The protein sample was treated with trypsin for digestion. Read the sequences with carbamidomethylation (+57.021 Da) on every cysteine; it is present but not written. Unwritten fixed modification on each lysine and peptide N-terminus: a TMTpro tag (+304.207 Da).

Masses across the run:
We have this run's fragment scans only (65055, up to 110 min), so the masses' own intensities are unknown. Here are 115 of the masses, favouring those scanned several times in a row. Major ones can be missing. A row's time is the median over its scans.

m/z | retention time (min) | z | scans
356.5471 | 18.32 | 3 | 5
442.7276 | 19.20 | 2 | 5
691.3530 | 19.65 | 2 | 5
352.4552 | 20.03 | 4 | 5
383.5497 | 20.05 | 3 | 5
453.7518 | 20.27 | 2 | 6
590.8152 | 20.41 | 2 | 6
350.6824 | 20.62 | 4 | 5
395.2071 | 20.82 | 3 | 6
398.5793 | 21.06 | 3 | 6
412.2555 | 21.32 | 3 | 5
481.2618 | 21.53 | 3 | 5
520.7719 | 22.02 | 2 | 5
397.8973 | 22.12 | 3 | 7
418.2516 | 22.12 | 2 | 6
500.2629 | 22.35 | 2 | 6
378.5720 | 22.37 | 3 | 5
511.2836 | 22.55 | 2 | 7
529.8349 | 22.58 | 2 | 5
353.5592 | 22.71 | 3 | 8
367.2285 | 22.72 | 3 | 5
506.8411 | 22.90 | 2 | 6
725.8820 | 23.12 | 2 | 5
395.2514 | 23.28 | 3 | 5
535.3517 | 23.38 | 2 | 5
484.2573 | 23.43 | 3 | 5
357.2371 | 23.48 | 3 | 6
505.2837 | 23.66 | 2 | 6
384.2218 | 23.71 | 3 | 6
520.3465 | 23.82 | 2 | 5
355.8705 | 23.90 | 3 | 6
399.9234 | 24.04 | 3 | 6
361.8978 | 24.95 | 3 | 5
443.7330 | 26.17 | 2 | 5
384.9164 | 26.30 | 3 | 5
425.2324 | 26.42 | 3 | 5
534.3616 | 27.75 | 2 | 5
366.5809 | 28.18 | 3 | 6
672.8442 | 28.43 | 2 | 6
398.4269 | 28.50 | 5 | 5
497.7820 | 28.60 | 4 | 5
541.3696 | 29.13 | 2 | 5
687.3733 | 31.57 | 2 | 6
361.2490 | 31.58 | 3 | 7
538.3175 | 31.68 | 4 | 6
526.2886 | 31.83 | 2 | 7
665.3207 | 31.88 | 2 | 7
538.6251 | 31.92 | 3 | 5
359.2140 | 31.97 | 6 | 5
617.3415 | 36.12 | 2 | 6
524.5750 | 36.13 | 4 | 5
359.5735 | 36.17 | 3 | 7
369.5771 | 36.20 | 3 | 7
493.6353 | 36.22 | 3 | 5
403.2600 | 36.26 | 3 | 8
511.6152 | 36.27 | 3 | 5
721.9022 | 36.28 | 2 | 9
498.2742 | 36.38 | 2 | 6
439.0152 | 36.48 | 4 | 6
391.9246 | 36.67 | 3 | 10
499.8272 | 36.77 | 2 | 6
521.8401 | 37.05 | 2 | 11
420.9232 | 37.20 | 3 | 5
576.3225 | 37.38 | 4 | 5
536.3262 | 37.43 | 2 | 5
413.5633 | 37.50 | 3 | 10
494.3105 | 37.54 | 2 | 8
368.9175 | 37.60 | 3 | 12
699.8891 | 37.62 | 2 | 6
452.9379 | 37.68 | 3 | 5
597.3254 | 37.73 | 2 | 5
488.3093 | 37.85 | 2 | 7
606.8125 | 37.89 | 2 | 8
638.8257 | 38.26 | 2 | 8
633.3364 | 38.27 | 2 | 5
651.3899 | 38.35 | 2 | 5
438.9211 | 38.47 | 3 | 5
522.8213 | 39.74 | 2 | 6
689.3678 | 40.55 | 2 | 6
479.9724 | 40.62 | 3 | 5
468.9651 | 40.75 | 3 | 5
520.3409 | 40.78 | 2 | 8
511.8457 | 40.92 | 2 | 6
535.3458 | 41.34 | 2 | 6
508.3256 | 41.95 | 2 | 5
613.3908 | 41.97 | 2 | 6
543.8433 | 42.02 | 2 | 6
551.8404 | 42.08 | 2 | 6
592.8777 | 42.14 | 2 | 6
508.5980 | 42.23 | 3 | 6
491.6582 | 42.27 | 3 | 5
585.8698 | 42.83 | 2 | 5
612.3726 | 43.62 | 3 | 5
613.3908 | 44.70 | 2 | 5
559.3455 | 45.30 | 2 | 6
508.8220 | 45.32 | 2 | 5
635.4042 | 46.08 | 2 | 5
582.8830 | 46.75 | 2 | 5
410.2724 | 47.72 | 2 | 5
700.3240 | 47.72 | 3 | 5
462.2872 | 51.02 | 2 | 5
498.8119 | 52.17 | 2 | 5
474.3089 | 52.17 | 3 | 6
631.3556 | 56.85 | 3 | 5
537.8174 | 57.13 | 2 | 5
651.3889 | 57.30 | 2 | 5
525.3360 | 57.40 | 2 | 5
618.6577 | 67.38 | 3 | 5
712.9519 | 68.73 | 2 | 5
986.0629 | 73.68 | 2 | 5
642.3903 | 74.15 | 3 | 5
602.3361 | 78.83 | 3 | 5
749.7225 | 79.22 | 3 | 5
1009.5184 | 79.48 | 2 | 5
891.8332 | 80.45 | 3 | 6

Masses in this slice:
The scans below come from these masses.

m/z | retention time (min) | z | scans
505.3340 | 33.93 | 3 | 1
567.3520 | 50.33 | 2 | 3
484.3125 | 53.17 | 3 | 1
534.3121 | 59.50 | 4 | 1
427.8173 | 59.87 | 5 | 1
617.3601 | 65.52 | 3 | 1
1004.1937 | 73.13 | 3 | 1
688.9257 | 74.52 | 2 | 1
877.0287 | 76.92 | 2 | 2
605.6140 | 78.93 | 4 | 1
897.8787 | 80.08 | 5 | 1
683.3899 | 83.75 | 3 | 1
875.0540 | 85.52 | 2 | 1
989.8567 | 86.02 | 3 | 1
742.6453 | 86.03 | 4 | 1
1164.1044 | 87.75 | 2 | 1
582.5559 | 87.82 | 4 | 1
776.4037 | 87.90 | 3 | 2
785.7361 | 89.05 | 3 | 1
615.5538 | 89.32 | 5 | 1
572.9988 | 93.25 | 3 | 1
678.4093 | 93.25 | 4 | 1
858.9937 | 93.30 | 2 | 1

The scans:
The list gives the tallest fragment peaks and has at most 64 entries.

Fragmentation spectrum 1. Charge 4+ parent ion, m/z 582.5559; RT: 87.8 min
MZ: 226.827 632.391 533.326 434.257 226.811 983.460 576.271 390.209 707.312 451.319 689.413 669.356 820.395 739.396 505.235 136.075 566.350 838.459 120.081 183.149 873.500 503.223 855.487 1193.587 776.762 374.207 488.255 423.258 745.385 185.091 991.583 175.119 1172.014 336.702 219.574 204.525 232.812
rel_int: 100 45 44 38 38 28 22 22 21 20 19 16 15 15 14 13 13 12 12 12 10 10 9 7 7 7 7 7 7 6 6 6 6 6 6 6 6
Call: EVVGPSFNPIYIMADSGAR
Assignment confidence: confident, 99%
Peak identities:
m/z 120.08: imm F
m/z 136.08: imm Y
m/z 175.12: y1
m/z 185.09: int. PS
m/z 374.21: int. PIY
m/z 390.21: y4
m/z 434.26: b1
m/z 505.24: y5
m/z 533.33: b2
m/z 576.27: y6
m/z 632.39: b3
m/z 689.41: b4
m/z 707.31: y7
m/z 820.40: y8
m/z 855.49: b6-H2O
m/z 873.50: b6
m/z 983.46: y9
m/z 1193.59: y11

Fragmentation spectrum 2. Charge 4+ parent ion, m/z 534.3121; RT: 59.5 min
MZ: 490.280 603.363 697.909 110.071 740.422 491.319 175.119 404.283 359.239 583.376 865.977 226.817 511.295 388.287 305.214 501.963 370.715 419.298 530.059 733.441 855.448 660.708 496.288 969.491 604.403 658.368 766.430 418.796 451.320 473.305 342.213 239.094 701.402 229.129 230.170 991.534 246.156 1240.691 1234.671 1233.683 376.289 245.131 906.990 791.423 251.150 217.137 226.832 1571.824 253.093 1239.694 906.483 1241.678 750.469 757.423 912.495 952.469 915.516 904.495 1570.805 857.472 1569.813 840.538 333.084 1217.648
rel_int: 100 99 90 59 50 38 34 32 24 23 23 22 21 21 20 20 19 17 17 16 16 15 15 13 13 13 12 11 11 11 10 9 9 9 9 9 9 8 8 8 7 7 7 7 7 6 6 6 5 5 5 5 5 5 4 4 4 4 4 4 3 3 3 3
Call: VSLEKNDHLMLAR
Assignment confidence: confident, 99%
Peak identities:
m/z 110.07: imm H
m/z 175.12: y1
m/z 217.14: int. LM-CO
m/z 229.13: y2-NH3
m/z 245.13: int. LM
m/z 246.16: y2
m/z 251.15: int. HL
m/z 253.09: int. DH
m/z 305.21: tag ion
m/z 342.21: y3-NH3
m/z 359.24: y3
m/z 370.72: y6 2+
m/z 376.29: a1
m/z 404.28: b1
m/z 473.31: b2-H2O
m/z 490.28: y4
m/z 491.32: b2
m/z 511.30: b8 3+
m/z 530.06: precursor-NH3 4+
m/z 583.38: b5 2+
m/z 603.36: y5
m/z 604.40: b3
m/z 697.91: b7 2+
m/z 701.40: y9 2+
m/z 733.44: b4
m/z 740.42: y6
m/z 791.42: int. EKND
m/z 855.45: y7
m/z 857.47: y12-NH3 2+
m/z 865.98: y12 2+
m/z 952.47: y8-NH3
m/z 969.49: y8

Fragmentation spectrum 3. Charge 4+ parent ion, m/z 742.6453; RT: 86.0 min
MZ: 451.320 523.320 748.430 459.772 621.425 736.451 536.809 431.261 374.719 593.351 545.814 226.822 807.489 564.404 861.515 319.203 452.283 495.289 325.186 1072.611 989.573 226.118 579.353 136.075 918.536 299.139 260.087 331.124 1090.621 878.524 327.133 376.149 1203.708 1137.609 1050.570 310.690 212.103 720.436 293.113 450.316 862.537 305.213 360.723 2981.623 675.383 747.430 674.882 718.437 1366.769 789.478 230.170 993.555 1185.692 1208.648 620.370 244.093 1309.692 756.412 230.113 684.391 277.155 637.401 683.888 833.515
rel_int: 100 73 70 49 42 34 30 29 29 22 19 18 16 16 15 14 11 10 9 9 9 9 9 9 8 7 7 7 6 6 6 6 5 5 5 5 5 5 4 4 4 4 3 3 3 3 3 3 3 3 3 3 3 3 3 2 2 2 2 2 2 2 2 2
Call: FAPQLGATLYYETASGDAADGLK
Assignment confidence: confident, 99%
Peak identities:
m/z 136.08: imm Y
m/z 212.10: int. GAT-H2O
m/z 226.12: int. PQ
m/z 230.11: int. GAT
m/z 244.09: int. GDA
m/z 260.09: int. SGD
m/z 277.16: int. LY
m/z 293.11: int. YE
m/z 299.14: int. YY-CO
m/z 305.21: tag ion
m/z 327.13: int. YY
m/z 331.12: int. ASGD
m/z 451.32: y1
m/z 452.28: b1
m/z 523.32: b2
m/z 564.40: y2
m/z 620.37: b3
m/z 621.43: y3
m/z 718.44: y4-H2O
m/z 720.44: a4
m/z 736.45: y4
m/z 748.43: b4
m/z 789.48: y5-H2O
m/z 807.49: y5
m/z 833.52: a5
m/z 861.52: b5
m/z 878.52: y6
m/z 918.54: b6
m/z 989.57: b7
m/z 993.56: y7
m/z 1050.57: y8
m/z 1072.61: b8-H2O
m/z 1090.62: b8
m/z 1137.61: y9
m/z 1185.69: b9-H2O
m/z 1203.71: b9
m/z 1208.65: y10
m/z 1309.69: y11
m/z 1366.77: b10

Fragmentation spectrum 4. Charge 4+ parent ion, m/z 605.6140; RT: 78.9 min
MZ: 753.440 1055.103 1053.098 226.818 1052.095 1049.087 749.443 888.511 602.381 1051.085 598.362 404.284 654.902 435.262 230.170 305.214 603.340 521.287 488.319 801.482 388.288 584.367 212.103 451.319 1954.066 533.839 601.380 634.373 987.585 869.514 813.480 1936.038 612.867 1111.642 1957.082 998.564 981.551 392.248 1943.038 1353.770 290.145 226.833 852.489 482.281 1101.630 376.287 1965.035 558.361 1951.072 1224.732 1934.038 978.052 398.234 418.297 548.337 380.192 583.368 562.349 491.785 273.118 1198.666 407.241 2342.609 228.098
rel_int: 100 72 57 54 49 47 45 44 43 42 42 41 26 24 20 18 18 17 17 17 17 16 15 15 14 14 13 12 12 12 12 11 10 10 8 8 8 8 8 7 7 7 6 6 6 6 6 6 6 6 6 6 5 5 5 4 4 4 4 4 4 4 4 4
Call: SEIKELLEFKDR
Assignment confidence: confident, 99%
Peak identities:
m/z 273.12: y2-NH3
m/z 290.15: y2
m/z 305.21: tag ion
m/z 392.25: b1
m/z 435.26: y4 2+
m/z 521.29: b2
m/z 533.84: b4 2+
m/z 598.36: b5 2+
m/z 612.87: y7 2+
m/z 634.37: b3
m/z 654.90: b6 2+
m/z 852.49: y4-NH3
m/z 869.51: y4
m/z 998.56: y5
m/z 1111.64: y6
m/z 1224.73: y7
m/z 1353.77: y8

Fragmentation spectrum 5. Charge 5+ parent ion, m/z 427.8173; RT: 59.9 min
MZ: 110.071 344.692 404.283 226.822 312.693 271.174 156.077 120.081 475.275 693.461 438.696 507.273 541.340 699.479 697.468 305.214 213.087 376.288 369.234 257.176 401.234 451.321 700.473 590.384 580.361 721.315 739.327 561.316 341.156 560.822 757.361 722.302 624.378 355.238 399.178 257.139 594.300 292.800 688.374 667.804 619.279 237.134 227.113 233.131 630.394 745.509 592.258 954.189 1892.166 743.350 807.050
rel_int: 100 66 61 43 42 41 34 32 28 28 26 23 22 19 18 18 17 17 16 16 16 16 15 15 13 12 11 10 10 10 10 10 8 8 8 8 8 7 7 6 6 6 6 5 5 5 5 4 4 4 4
Call: VHM[+15.9949]LPDFVHFNHNAH
Assignment confidence: confident, 99%
Peak identities:
m/z 110.07: imm H
m/z 120.08: imm F
m/z 156.08: y1
m/z 213.09: int. PD
m/z 227.11: y2
m/z 237.13: int. VH
m/z 271.17: b2 2+
m/z 292.80: y7 3+
m/z 305.21: tag ion
m/z 341.16: y3
m/z 344.69: b3 2+
m/z 376.29: a1
m/z 399.18: int. HFN
m/z 401.23: b4 2+
m/z 404.28: b1
m/z 438.70: y7 2+
m/z 507.27: b6 2+
m/z 541.34: b2
m/z 592.26: y5
m/z 619.28: y10 2+
m/z 624.38: b3-CH4SO
m/z 667.80: y11 2+
m/z 688.37: b3
m/z 722.30: y6-NH3
m/z 739.33: y6
m/z 743.35: int. PDFVHF

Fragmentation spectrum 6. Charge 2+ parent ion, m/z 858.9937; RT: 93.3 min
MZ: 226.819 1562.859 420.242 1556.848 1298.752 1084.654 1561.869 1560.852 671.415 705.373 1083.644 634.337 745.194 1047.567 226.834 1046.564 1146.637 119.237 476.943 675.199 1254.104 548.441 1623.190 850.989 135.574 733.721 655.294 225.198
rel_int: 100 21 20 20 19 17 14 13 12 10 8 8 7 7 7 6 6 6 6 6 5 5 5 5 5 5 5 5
Call: DVDALIDVLVNAR
Assignment confidence: fairly confident, 90%
Peak identities:
m/z 420.24: b1
m/z 634.34: b3
m/z 671.42: y6
m/z 705.37: b4
m/z 1046.56: b7
m/z 1047.57: b7 13C
m/z 1083.64: y10

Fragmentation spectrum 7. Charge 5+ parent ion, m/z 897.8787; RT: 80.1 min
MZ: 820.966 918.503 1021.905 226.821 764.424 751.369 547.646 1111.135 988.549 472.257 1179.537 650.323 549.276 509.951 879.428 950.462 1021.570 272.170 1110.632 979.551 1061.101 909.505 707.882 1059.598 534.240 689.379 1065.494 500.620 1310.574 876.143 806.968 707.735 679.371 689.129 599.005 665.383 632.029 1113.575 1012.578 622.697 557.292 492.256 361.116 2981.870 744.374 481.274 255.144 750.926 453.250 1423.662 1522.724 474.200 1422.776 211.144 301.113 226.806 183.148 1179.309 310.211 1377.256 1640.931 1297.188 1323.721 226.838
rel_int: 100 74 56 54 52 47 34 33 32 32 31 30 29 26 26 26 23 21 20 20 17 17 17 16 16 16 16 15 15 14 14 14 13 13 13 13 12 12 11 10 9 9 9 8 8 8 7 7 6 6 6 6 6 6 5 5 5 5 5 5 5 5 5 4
Call: TTDRELLSHGLLPGVVQVPHNGQPIVLMNDAQTTGGYPR
Assignment confidence: confident, 99%
Peak identities:
m/z 183.15: int. LP-CO
m/z 211.14: int. LP
m/z 255.14: y2-NH3
m/z 272.17: y2
m/z 301.11: int. NDA
m/z 310.21: int. PIV
m/z 361.12: int. MND
m/z 453.25: b9 3+
m/z 472.26: b10 3+
m/z 474.20: int. LMND
m/z 481.27: int. PGVVQ
m/z 492.26: y4
m/z 509.95: b11 3+
m/z 534.24: int. PHNGQ
m/z 547.65: b12 3+
m/z 549.28: y5
m/z 599.01: b14 3+
m/z 632.03: b15 3+
m/z 650.32: y6
m/z 679.37: b9 2+
m/z 707.74: b17 3+
m/z 707.88: b10 2+
m/z 751.37: y7
m/z 764.42: b11 2+
m/z 820.97: b12 2+
m/z 879.43: y8
m/z 918.50: b23 3+
m/z 950.46: y9
m/z 988.55: b25 3+
m/z 1021.57: b26 3+
m/z 1021.91: b26 3+ 13C
m/z 1061.10: b17 2+
m/z 1065.49: y10
m/z 1110.63: b18 2+
m/z 1111.14: b18 2+ 13C
m/z 1179.31: b30 3+
m/z 1179.54: y11
m/z 1310.57: y12
m/z 1377.26: b23 2+
m/z 1423.66: y13
m/z 1522.72: y14
m/z 1640.93: b12

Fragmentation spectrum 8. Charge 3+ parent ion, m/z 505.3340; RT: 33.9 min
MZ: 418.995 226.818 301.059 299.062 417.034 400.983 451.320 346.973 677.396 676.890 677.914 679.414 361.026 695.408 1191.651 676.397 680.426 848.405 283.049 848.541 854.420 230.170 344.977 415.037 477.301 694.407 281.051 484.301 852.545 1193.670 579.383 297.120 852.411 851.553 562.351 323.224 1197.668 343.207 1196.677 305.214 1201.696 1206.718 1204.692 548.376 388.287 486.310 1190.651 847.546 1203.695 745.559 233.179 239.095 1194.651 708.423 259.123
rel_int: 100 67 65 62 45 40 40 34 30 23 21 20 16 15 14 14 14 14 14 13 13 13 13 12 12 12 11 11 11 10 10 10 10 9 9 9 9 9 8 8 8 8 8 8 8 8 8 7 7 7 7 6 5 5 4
Call: no reliable match

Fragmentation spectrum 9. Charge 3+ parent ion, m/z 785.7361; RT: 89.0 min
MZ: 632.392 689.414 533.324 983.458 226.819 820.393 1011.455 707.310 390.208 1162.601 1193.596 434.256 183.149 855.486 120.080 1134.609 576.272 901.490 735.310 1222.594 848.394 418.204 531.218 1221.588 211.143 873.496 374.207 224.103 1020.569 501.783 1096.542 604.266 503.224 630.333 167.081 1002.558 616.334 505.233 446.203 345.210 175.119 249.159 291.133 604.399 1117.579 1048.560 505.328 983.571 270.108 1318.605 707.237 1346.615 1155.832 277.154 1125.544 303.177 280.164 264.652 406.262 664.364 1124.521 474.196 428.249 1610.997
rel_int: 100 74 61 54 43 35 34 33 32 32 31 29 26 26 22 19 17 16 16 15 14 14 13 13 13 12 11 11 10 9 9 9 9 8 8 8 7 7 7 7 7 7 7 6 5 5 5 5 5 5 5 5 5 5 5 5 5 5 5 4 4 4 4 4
Call: unidentified

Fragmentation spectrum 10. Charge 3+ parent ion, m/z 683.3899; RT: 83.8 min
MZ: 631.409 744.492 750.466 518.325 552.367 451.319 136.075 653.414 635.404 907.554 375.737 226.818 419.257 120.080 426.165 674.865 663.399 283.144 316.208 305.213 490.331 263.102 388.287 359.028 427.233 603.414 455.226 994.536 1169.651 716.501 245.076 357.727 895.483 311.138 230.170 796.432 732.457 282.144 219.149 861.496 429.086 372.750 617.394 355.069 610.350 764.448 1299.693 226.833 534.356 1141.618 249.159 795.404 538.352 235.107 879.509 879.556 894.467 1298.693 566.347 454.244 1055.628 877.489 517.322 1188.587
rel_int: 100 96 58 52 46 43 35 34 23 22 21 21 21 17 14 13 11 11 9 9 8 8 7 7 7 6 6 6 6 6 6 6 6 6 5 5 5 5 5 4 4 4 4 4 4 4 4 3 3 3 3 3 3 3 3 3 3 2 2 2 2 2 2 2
Call: NVLIYFDEPTTK
Assignment confidence: confident, 99%
Peak identities:
m/z 120.08: imm F
m/z 136.08: imm Y
m/z 235.11: int. FD-CO
m/z 245.08: int. DE
m/z 263.10: int. FD
m/z 283.14: int. YF-CO
m/z 305.21: tag ion
m/z 311.14: int. YF
m/z 375.74: y4 2+
m/z 419.26: b1
m/z 426.17: int. YFD
m/z 451.32: y1
m/z 490.33: a2
m/z 518.33: b2
m/z 534.36: y2-H2O
m/z 552.37: y2
m/z 603.41: a3
m/z 631.41: b3
m/z 635.40: y3-H2O
m/z 653.41: y3
m/z 716.50: a4
m/z 732.46: y4-H2O
m/z 744.49: b4
m/z 750.47: y4
m/z 861.50: y5-H2O
m/z 879.51: y5
m/z 879.56: a5
m/z 907.55: b5
m/z 994.54: y6
m/z 1169.65: b7
m/z 1298.69: b8
m/z 1299.69: b8 13C

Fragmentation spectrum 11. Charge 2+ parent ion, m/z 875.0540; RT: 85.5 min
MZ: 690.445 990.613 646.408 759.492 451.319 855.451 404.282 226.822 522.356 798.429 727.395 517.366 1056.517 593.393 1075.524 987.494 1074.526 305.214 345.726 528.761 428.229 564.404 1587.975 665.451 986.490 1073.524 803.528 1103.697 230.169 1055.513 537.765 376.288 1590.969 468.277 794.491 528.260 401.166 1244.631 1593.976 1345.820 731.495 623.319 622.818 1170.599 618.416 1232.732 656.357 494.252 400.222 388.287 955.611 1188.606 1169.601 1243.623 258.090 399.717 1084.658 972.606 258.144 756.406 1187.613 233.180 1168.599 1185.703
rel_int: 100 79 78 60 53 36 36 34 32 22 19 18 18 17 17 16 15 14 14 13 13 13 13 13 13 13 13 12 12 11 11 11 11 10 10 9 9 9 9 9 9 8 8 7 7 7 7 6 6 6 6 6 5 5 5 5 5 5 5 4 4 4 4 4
Call: VLEIPVETLK
Assignment confidence: confident, 99%
Peak identities:
m/z 305.21: tag ion
m/z 376.29: a1
m/z 404.28: b1
m/z 451.32: y1
m/z 517.37: b2
m/z 564.40: y2
m/z 618.42: a3
m/z 646.41: b3
m/z 665.45: y3
m/z 731.50: a4
m/z 759.49: b4
m/z 794.49: y4
m/z 955.61: b6
m/z 972.61: y6-H2O
m/z 990.61: y6
m/z 1084.66: b7
m/z 1103.70: y7
m/z 1185.70: b8
m/z 1232.73: y8
m/z 1345.82: y9
Likely interfering peptide: YSTAAGMSIGIDDMVIPAAK (3+, m/z 873.80): y2 522.36, y3 593.39, b3 656.36, y4 690.45, b4 727.40, b5 798.43, y5 803.53, b6 855.45, b7 986.49, b8 1073.52, b10 1243.62

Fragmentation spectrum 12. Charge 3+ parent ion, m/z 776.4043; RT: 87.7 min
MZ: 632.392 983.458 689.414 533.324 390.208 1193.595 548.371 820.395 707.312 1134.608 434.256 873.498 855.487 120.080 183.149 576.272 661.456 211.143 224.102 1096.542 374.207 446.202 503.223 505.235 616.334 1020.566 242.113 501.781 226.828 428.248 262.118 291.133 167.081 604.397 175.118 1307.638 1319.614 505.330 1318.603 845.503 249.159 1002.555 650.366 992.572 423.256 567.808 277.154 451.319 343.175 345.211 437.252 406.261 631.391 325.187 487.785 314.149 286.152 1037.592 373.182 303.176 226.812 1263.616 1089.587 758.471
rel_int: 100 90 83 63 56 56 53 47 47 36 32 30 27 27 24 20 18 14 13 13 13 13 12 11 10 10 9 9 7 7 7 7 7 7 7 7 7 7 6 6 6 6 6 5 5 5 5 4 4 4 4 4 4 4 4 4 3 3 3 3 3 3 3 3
The same neutral mass as scan 1, in a different charge state and at about the same time. Shared peaks include scan 1's y1, y4, y5, y6, y7, y8, y9 and y11.
Call: EVVGPSFNPIYIMADSGAR
Assignment confidence: confident, 99%
Peak identities:
m/z 120.08: imm F
m/z 175.12: y1
m/z 183.15: int. PI-CO
m/z 211.14: int. PI
m/z 224.10: int. GPS-H2O
m/z 242.11: int. GPS
m/z 249.16: int. IY-CO
m/z 262.12: int. FN
m/z 277.15: int. IY
m/z 286.15: y3-NH3
m/z 303.18: y3
m/z 325.19: int. NPI
m/z 373.18: y4-NH3
m/z 374.21: int. PIY
m/z 390.21: y4
m/z 406.26: a1
m/z 434.26: b1
m/z 446.20: int. PSFN
m/z 505.24: y5
m/z 505.33: a2
m/z 533.32: b2
m/z 576.27: y6
m/z 604.40: a3
m/z 632.39: b3
m/z 689.41: b4
m/z 707.31: y7
m/z 820.40: y8
m/z 845.50: a6
m/z 855.49: b6-H2O
m/z 873.50: b6
m/z 983.46: y9
m/z 992.57: a7
m/z 1002.56: b7-H2O
m/z 1020.57: b7
m/z 1096.54: y10
m/z 1134.61: b8
m/z 1193.60: y11
m/z 1307.64: y12

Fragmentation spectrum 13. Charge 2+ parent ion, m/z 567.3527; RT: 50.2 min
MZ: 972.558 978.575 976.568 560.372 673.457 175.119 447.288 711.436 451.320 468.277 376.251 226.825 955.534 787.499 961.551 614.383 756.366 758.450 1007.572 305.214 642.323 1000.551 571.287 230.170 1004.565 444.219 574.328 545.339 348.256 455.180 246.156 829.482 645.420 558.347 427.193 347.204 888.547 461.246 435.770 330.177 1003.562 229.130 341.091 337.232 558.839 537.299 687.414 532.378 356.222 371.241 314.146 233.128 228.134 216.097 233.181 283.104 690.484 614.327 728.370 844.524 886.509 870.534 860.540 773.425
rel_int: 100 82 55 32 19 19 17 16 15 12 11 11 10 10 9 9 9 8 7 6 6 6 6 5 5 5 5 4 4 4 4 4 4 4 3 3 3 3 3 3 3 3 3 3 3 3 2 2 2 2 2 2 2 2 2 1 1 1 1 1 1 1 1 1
Call: AAILNTAR
Assignment confidence: confident, 99%
Peak identities:
m/z 175.12: y1
m/z 229.13: y2-NH3
m/z 246.16: y2
m/z 305.21: tag ion
m/z 330.18: y3-NH3
m/z 347.20: y3
m/z 348.26: a1
m/z 376.25: b1
m/z 444.22: y4-NH3
m/z 447.29: b2
m/z 461.25: y4
m/z 532.38: a3
m/z 558.35: precursor-H2O 2+
m/z 558.84: precursor-NH3 2+
m/z 560.37: b3
m/z 574.33: y5
m/z 673.46: b4
m/z 687.41: y6
m/z 758.45: y7
m/z 787.50: b5
m/z 870.53: b6-H2O
m/z 888.55: b6

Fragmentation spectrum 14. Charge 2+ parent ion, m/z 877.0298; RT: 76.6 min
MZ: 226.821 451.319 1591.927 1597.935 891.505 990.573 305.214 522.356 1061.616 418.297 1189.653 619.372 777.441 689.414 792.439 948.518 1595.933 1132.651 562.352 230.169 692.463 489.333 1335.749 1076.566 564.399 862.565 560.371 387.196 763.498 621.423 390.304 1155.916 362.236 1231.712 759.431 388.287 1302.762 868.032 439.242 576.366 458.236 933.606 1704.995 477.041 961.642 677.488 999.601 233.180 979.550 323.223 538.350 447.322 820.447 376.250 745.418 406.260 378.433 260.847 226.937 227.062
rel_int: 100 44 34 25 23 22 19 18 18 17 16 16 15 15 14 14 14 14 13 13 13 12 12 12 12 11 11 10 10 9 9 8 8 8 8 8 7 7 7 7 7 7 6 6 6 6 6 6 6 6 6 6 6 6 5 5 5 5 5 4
Call: IAAEMGAQIIK
Assignment confidence: confident, 98%
Peak identities:
m/z 305.21: tag ion
m/z 390.30: a1
m/z 418.30: b1
m/z 451.32: y1
m/z 489.33: b2
m/z 560.37: b3
m/z 564.40: y2
m/z 677.49: y3
m/z 689.41: b4
m/z 820.45: b5
m/z 868.03: precursor-H2O 2+
m/z 933.61: y6
m/z 948.52: b7
m/z 1076.57: b8
m/z 1189.65: b9
m/z 1302.76: b10
m/z 1335.75: y10

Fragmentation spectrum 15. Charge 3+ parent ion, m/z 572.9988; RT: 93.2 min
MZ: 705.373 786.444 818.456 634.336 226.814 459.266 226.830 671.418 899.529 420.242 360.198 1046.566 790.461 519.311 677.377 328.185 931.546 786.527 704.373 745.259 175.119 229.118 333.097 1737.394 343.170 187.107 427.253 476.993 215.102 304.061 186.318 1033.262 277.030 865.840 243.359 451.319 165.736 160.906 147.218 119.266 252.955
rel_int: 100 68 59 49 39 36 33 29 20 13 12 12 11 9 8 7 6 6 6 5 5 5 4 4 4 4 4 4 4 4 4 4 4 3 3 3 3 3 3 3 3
Same neutral mass as scan 6, at another charge and at about the same time. The peaks in common include that scan's b1, b3, b4, b7 and y6.
Call: DVDALIDVLVNAR
Assignment confidence: confident, 99%
Peak identities:
m/z 175.12: y1
m/z 187.11: int. VD-CO
m/z 215.10: int. VD
m/z 229.12: int. ID
m/z 328.19: int. IDV
m/z 343.17: y3-NH3
m/z 360.20: y3
m/z 420.24: b1
m/z 427.25: int. DVLV
m/z 459.27: y4
m/z 519.31: b2
m/z 634.34: b3
m/z 671.42: y6
m/z 677.38: a4
m/z 705.37: b4
m/z 786.44: y7
m/z 790.46: a5
m/z 818.46: b5
m/z 899.53: y8
m/z 931.55: b6
m/z 1046.57: b7

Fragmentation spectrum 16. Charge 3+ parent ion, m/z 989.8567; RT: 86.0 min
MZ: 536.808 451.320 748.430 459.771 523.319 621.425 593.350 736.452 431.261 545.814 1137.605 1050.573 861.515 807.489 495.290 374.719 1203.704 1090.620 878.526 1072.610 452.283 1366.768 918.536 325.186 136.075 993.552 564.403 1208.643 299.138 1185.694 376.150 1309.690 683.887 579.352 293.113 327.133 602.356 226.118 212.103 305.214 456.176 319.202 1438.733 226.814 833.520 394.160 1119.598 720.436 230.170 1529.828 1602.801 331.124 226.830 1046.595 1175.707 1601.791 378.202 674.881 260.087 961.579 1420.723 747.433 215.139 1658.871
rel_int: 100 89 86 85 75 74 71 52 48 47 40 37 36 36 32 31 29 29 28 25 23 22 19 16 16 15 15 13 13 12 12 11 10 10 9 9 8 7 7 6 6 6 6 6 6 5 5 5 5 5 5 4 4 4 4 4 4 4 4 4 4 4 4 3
The same neutral mass as scan 3, in a different charge state and at about the same time. Shared peaks include that scan's y4, y5, y6, y7, y8, y9, y10 and y11.
Call: FAPQLGATLYYETASGDAADGLK
Assignment confidence: confident, 99%
Peak identities:
m/z 136.08: imm Y
m/z 215.14: int. TL
m/z 226.12: int. PQ
m/z 260.09: int. SGD
m/z 293.11: int. YE
m/z 299.14: int. YY-CO
m/z 305.21: tag ion
m/z 327.13: int. YY
m/z 331.12: int. ASGD
m/z 376.15: int. YET-H2O
m/z 378.20: int. TLY
m/z 394.16: int. YET
m/z 451.32: y1
m/z 452.28: b1
m/z 456.18: int. YYE
m/z 523.32: b2
m/z 564.40: y2
m/z 602.36: b3-H2O
m/z 621.43: y3
m/z 720.44: a4
m/z 736.45: y4
m/z 748.43: b4
m/z 807.49: y5
m/z 833.52: a5
m/z 861.52: b5
m/z 878.53: y6
m/z 918.54: b6
m/z 993.55: y7
m/z 1050.57: y8
m/z 1072.61: b8-H2O
m/z 1090.62: b8
m/z 1119.60: y9-H2O
m/z 1137.61: y9
m/z 1175.71: a9
m/z 1185.69: b9-H2O
m/z 1203.70: b9
m/z 1208.64: y10
m/z 1309.69: y11
m/z 1366.77: b10
m/z 1420.72: y12-H2O
m/z 1438.73: y12
m/z 1529.83: b11
m/z 1601.79: y13
m/z 1602.80: y13 13C
m/z 1658.87: b12

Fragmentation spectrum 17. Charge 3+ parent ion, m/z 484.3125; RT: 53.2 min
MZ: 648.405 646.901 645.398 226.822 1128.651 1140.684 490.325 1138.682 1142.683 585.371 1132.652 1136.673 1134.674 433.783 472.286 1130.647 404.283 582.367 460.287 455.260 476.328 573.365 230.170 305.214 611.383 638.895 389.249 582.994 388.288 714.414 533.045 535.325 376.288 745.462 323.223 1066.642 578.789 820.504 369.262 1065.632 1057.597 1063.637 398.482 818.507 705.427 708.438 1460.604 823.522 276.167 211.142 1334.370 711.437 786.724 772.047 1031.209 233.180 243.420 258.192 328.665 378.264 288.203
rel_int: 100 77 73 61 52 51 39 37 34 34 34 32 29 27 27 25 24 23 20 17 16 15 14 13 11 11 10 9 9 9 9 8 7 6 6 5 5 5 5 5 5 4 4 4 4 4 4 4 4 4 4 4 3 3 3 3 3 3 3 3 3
Call: KEIPSLR
Assignment confidence: fairly confident, 95%
Peak identities:
m/z 288.20: y2
m/z 305.21: tag ion
m/z 369.26: b1 2+
m/z 433.78: b2 2+
m/z 455.26: y4-NH3
m/z 472.29: y4
m/z 490.33: b3 2+
m/z 573.37: b5-H2O 2+
m/z 582.37: b5 2+
m/z 585.37: y5
m/z 714.41: y6

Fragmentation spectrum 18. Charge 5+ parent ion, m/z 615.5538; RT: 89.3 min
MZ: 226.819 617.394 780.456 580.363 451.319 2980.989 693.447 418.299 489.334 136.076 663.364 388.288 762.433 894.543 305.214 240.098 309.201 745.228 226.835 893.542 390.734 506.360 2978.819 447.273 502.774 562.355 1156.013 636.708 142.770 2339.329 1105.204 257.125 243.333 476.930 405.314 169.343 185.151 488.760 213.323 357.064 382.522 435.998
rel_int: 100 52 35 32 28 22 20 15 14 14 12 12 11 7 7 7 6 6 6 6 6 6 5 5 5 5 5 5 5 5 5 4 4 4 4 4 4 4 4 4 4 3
Call: LAQYIQQVDDKVNQELEK
Assignment confidence: fairly confident, 90%
Peak identities:
m/z 136.08: imm Y
m/z 257.13: int. QQ
m/z 305.21: tag ion
m/z 418.30: b1
m/z 451.32: y1
m/z 489.33: b2
m/z 562.36: y2-H2O
m/z 580.36: y2
m/z 617.39: b3
m/z 663.36: int. DDK
m/z 693.45: y3
m/z 762.43: int. VDDK
m/z 780.46: b4
m/z 893.54: b5
m/z 894.54: b5 13C

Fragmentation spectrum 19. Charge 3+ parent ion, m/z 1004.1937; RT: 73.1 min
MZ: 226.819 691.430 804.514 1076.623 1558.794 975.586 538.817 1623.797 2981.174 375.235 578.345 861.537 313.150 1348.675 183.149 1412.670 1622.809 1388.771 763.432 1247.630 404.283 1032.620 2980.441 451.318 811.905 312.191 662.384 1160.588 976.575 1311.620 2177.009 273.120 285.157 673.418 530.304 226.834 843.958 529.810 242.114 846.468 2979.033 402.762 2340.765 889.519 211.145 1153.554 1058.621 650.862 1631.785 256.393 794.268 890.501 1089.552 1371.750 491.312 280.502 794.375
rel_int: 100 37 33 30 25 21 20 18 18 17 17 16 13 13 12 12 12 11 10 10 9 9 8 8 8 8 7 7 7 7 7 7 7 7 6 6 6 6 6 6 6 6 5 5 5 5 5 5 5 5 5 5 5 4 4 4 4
Call: VSSLLGNTPSGAPITSANEM[+15.9949]TSTVTVR
Assignment confidence: confident, 99%
Peak identities:
m/z 183.15: int. PI-CO
m/z 211.15: int. PI
m/z 242.11: int. PSG
m/z 273.12: int. GNT
m/z 285.16: int. LGN
m/z 312.19: int. PIT
m/z 313.15: int. NTP
m/z 375.24: y3
m/z 404.28: b1
m/z 491.31: b2
m/z 578.35: b3
m/z 662.38: y6
m/z 673.42: b4-H2O
m/z 691.43: b4
m/z 763.43: y7
m/z 804.51: b5
m/z 811.91: y15 2+
m/z 846.47: y8-CH4SO
m/z 861.54: b6
m/z 975.59: b7
m/z 1058.62: b8-H2O
m/z 1076.62: b8
m/z 1089.55: y10-CH4SO
m/z 1153.55: y10
m/z 1160.59: y23 2+
m/z 1247.63: y12-CH4SO
m/z 1311.62: y12
m/z 1348.68: y13-CH4SO
m/z 1371.75: b12-NH3
m/z 1388.77: b12
m/z 1412.67: y13
m/z 1622.81: y15

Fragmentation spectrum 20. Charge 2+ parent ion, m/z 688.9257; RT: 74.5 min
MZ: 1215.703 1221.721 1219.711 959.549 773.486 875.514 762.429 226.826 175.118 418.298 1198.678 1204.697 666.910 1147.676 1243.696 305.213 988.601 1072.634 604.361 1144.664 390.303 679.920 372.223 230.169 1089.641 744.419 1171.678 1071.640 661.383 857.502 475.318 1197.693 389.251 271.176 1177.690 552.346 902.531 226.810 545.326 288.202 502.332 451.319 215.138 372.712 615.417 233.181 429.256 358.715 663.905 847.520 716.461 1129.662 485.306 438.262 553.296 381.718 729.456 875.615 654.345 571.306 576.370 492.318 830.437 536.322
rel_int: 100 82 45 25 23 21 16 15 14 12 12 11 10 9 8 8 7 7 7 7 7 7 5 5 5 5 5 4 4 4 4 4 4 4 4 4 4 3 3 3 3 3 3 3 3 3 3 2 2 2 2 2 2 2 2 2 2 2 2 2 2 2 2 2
Call: LGEGTLITLR
Assignment confidence: confident, 99%
Peak identities:
m/z 175.12: y1
m/z 271.18: y2-NH3
m/z 288.20: y2
m/z 305.21: tag ion
m/z 372.22: y3-NH3
m/z 389.25: y3
m/z 390.30: a1
m/z 418.30: b1
m/z 475.32: b2
m/z 485.31: y4-NH3
m/z 502.33: y4
m/z 576.37: a3
m/z 604.36: b3
m/z 615.42: y5
m/z 661.38: b4
m/z 679.92: precursor-H2O 2+
m/z 716.46: y6
m/z 744.42: b5-H2O
m/z 762.43: b5
m/z 773.49: y7
m/z 847.52: a6
m/z 857.50: b6-H2O
m/z 875.51: b6
m/z 902.53: y8
m/z 959.55: y9
m/z 988.60: b7
m/z 1071.64: b8-H2O
m/z 1089.64: b8

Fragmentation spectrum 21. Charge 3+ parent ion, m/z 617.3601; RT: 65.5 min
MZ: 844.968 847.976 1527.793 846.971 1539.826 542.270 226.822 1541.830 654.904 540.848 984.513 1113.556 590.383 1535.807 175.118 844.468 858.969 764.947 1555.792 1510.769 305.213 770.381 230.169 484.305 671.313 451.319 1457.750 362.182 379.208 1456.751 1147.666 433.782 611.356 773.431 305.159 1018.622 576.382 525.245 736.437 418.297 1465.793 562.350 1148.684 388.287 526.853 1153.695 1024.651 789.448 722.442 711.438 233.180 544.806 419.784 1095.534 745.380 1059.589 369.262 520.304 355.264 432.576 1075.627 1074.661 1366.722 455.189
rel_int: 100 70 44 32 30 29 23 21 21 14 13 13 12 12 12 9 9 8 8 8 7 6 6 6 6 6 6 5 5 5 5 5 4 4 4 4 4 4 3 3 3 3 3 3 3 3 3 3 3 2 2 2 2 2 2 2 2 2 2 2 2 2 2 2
Call: KETLVEYGFR
Assignment confidence: confident, 99%
Peak identities:
m/z 175.12: y1
m/z 305.16: y2-NH3
m/z 305.21: tag ion
m/z 362.18: y3-NH3
m/z 369.26: b1 2+
m/z 379.21: y3
m/z 433.78: b2 2+
m/z 484.31: b3 2+
m/z 525.25: y4-NH3
m/z 540.85: b4 2+
m/z 542.27: y4
m/z 590.38: b5 2+
m/z 611.36: precursor-H2O 3+
m/z 654.90: b6 2+
m/z 671.31: y5
m/z 736.44: b7 2+
m/z 764.95: b8 2+
m/z 770.38: y6
m/z 984.51: y8
m/z 1113.56: y9

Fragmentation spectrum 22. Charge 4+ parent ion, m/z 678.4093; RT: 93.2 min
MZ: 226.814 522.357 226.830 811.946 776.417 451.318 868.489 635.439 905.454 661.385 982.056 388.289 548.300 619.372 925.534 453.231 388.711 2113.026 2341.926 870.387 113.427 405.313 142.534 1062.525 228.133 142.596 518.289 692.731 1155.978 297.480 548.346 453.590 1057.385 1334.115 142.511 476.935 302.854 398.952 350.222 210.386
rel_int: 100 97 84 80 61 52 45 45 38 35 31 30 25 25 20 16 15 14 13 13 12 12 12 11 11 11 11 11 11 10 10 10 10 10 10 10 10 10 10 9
Call: DQIDEVDKALLNLLAK
Assignment confidence: confident, 99%
Peak identities:
m/z 228.13: int. LN
m/z 451.32: y1
m/z 522.36: y2
m/z 548.30: b2
m/z 619.37: int. DKA
m/z 635.44: y3
m/z 661.39: b3
m/z 776.42: b4
m/z 811.95: b9 2+
m/z 868.49: b10 2+
m/z 905.45: b5
m/z 982.06: b12 2+

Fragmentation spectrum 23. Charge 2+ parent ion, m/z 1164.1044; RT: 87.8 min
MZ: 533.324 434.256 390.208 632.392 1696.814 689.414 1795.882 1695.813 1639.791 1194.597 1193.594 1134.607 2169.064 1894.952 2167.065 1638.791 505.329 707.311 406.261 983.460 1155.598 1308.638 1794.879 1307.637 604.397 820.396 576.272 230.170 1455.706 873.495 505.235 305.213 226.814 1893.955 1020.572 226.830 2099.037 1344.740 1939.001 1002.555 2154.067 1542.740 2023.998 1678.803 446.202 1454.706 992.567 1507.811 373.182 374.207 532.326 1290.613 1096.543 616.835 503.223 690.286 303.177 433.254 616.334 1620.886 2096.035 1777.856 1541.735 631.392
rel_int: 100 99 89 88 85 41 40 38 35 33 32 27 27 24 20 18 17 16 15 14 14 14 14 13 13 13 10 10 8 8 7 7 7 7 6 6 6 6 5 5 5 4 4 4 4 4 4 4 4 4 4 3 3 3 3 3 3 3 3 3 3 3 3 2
Same neutral mass as scan 1, at another charge and at about the same time. Recurring here: that scan's b6, y4, y5, y6, y7, y8, y9 and y11.
Call: EVVGPSFNPIYIMADSGAR
Assignment confidence: confident, 99%
Peak identities:
m/z 303.18: y3
m/z 305.21: tag ion
m/z 373.18: y4-NH3
m/z 374.21: int. PIY
m/z 390.21: y4
m/z 406.26: a1
m/z 434.26: b1
m/z 446.20: int. PSFN
m/z 505.24: y5
m/z 505.33: a2
m/z 533.32: b2
m/z 576.27: y6
m/z 604.40: a3
m/z 632.39: b3
m/z 689.41: b4
m/z 690.29: y7-NH3
m/z 707.31: y7
m/z 820.40: y8
m/z 873.50: b6
m/z 983.46: y9
m/z 992.57: a7
m/z 1002.56: b7-H2O
m/z 1020.57: b7
m/z 1096.54: y10
m/z 1134.61: b8
m/z 1155.60: precursor-NH3 2+
m/z 1193.59: y11
m/z 1194.60: y11 13C
m/z 1290.61: y12-NH3
m/z 1307.64: y12
m/z 1308.64: y12 13C
m/z 1344.74: b10
m/z 1454.71: y13
m/z 1507.81: b11
m/z 1541.74: y14
m/z 1542.74: y14 13C
m/z 1620.89: b12
m/z 1638.79: y15
m/z 1639.79: y15 13C
m/z 1695.81: y16
m/z 1777.86: y17-NH3
m/z 1794.88: y17
m/z 1893.96: y18

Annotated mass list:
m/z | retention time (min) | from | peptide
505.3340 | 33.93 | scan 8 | no label
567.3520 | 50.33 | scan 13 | AAILNTAR
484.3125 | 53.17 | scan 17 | KEIPSLR
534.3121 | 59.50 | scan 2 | VSLEKNDHLMLAR
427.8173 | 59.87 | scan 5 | VHM[+15.9949]LPDFVHFNHNAH
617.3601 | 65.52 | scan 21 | KETLVEYGFR
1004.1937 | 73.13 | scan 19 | VSSLLGNTPSGAPITSANEM[+15.9949]TSTVTVR
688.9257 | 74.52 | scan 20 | LGEGTLITLR
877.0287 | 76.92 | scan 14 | IAAEMGAQIIK
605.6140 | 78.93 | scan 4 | SEIKELLEFKDR
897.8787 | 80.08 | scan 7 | TTDRELLSHGLLPGVVQVPHNGQPIVLMNDAQTTGGYPR
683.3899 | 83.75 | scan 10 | NVLIYFDEPTTK
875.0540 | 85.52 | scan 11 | VLEIPVETLK
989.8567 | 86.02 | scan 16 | FAPQLGATLYYETASGDAADGLK
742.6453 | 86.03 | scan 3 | FAPQLGATLYYETASGDAADGLK
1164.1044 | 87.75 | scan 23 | EVVGPSFNPIYIMADSGAR
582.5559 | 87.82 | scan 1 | EVVGPSFNPIYIMADSGAR
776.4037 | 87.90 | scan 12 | EVVGPSFNPIYIMADSGAR
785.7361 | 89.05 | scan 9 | no label
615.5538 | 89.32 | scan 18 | LAQYIQQVDDKVNQELEK
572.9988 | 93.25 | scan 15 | DVDALIDVLVNAR
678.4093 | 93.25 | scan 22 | DQIDEVDKALLNLLAK
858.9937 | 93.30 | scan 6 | DVDALIDVLVNAR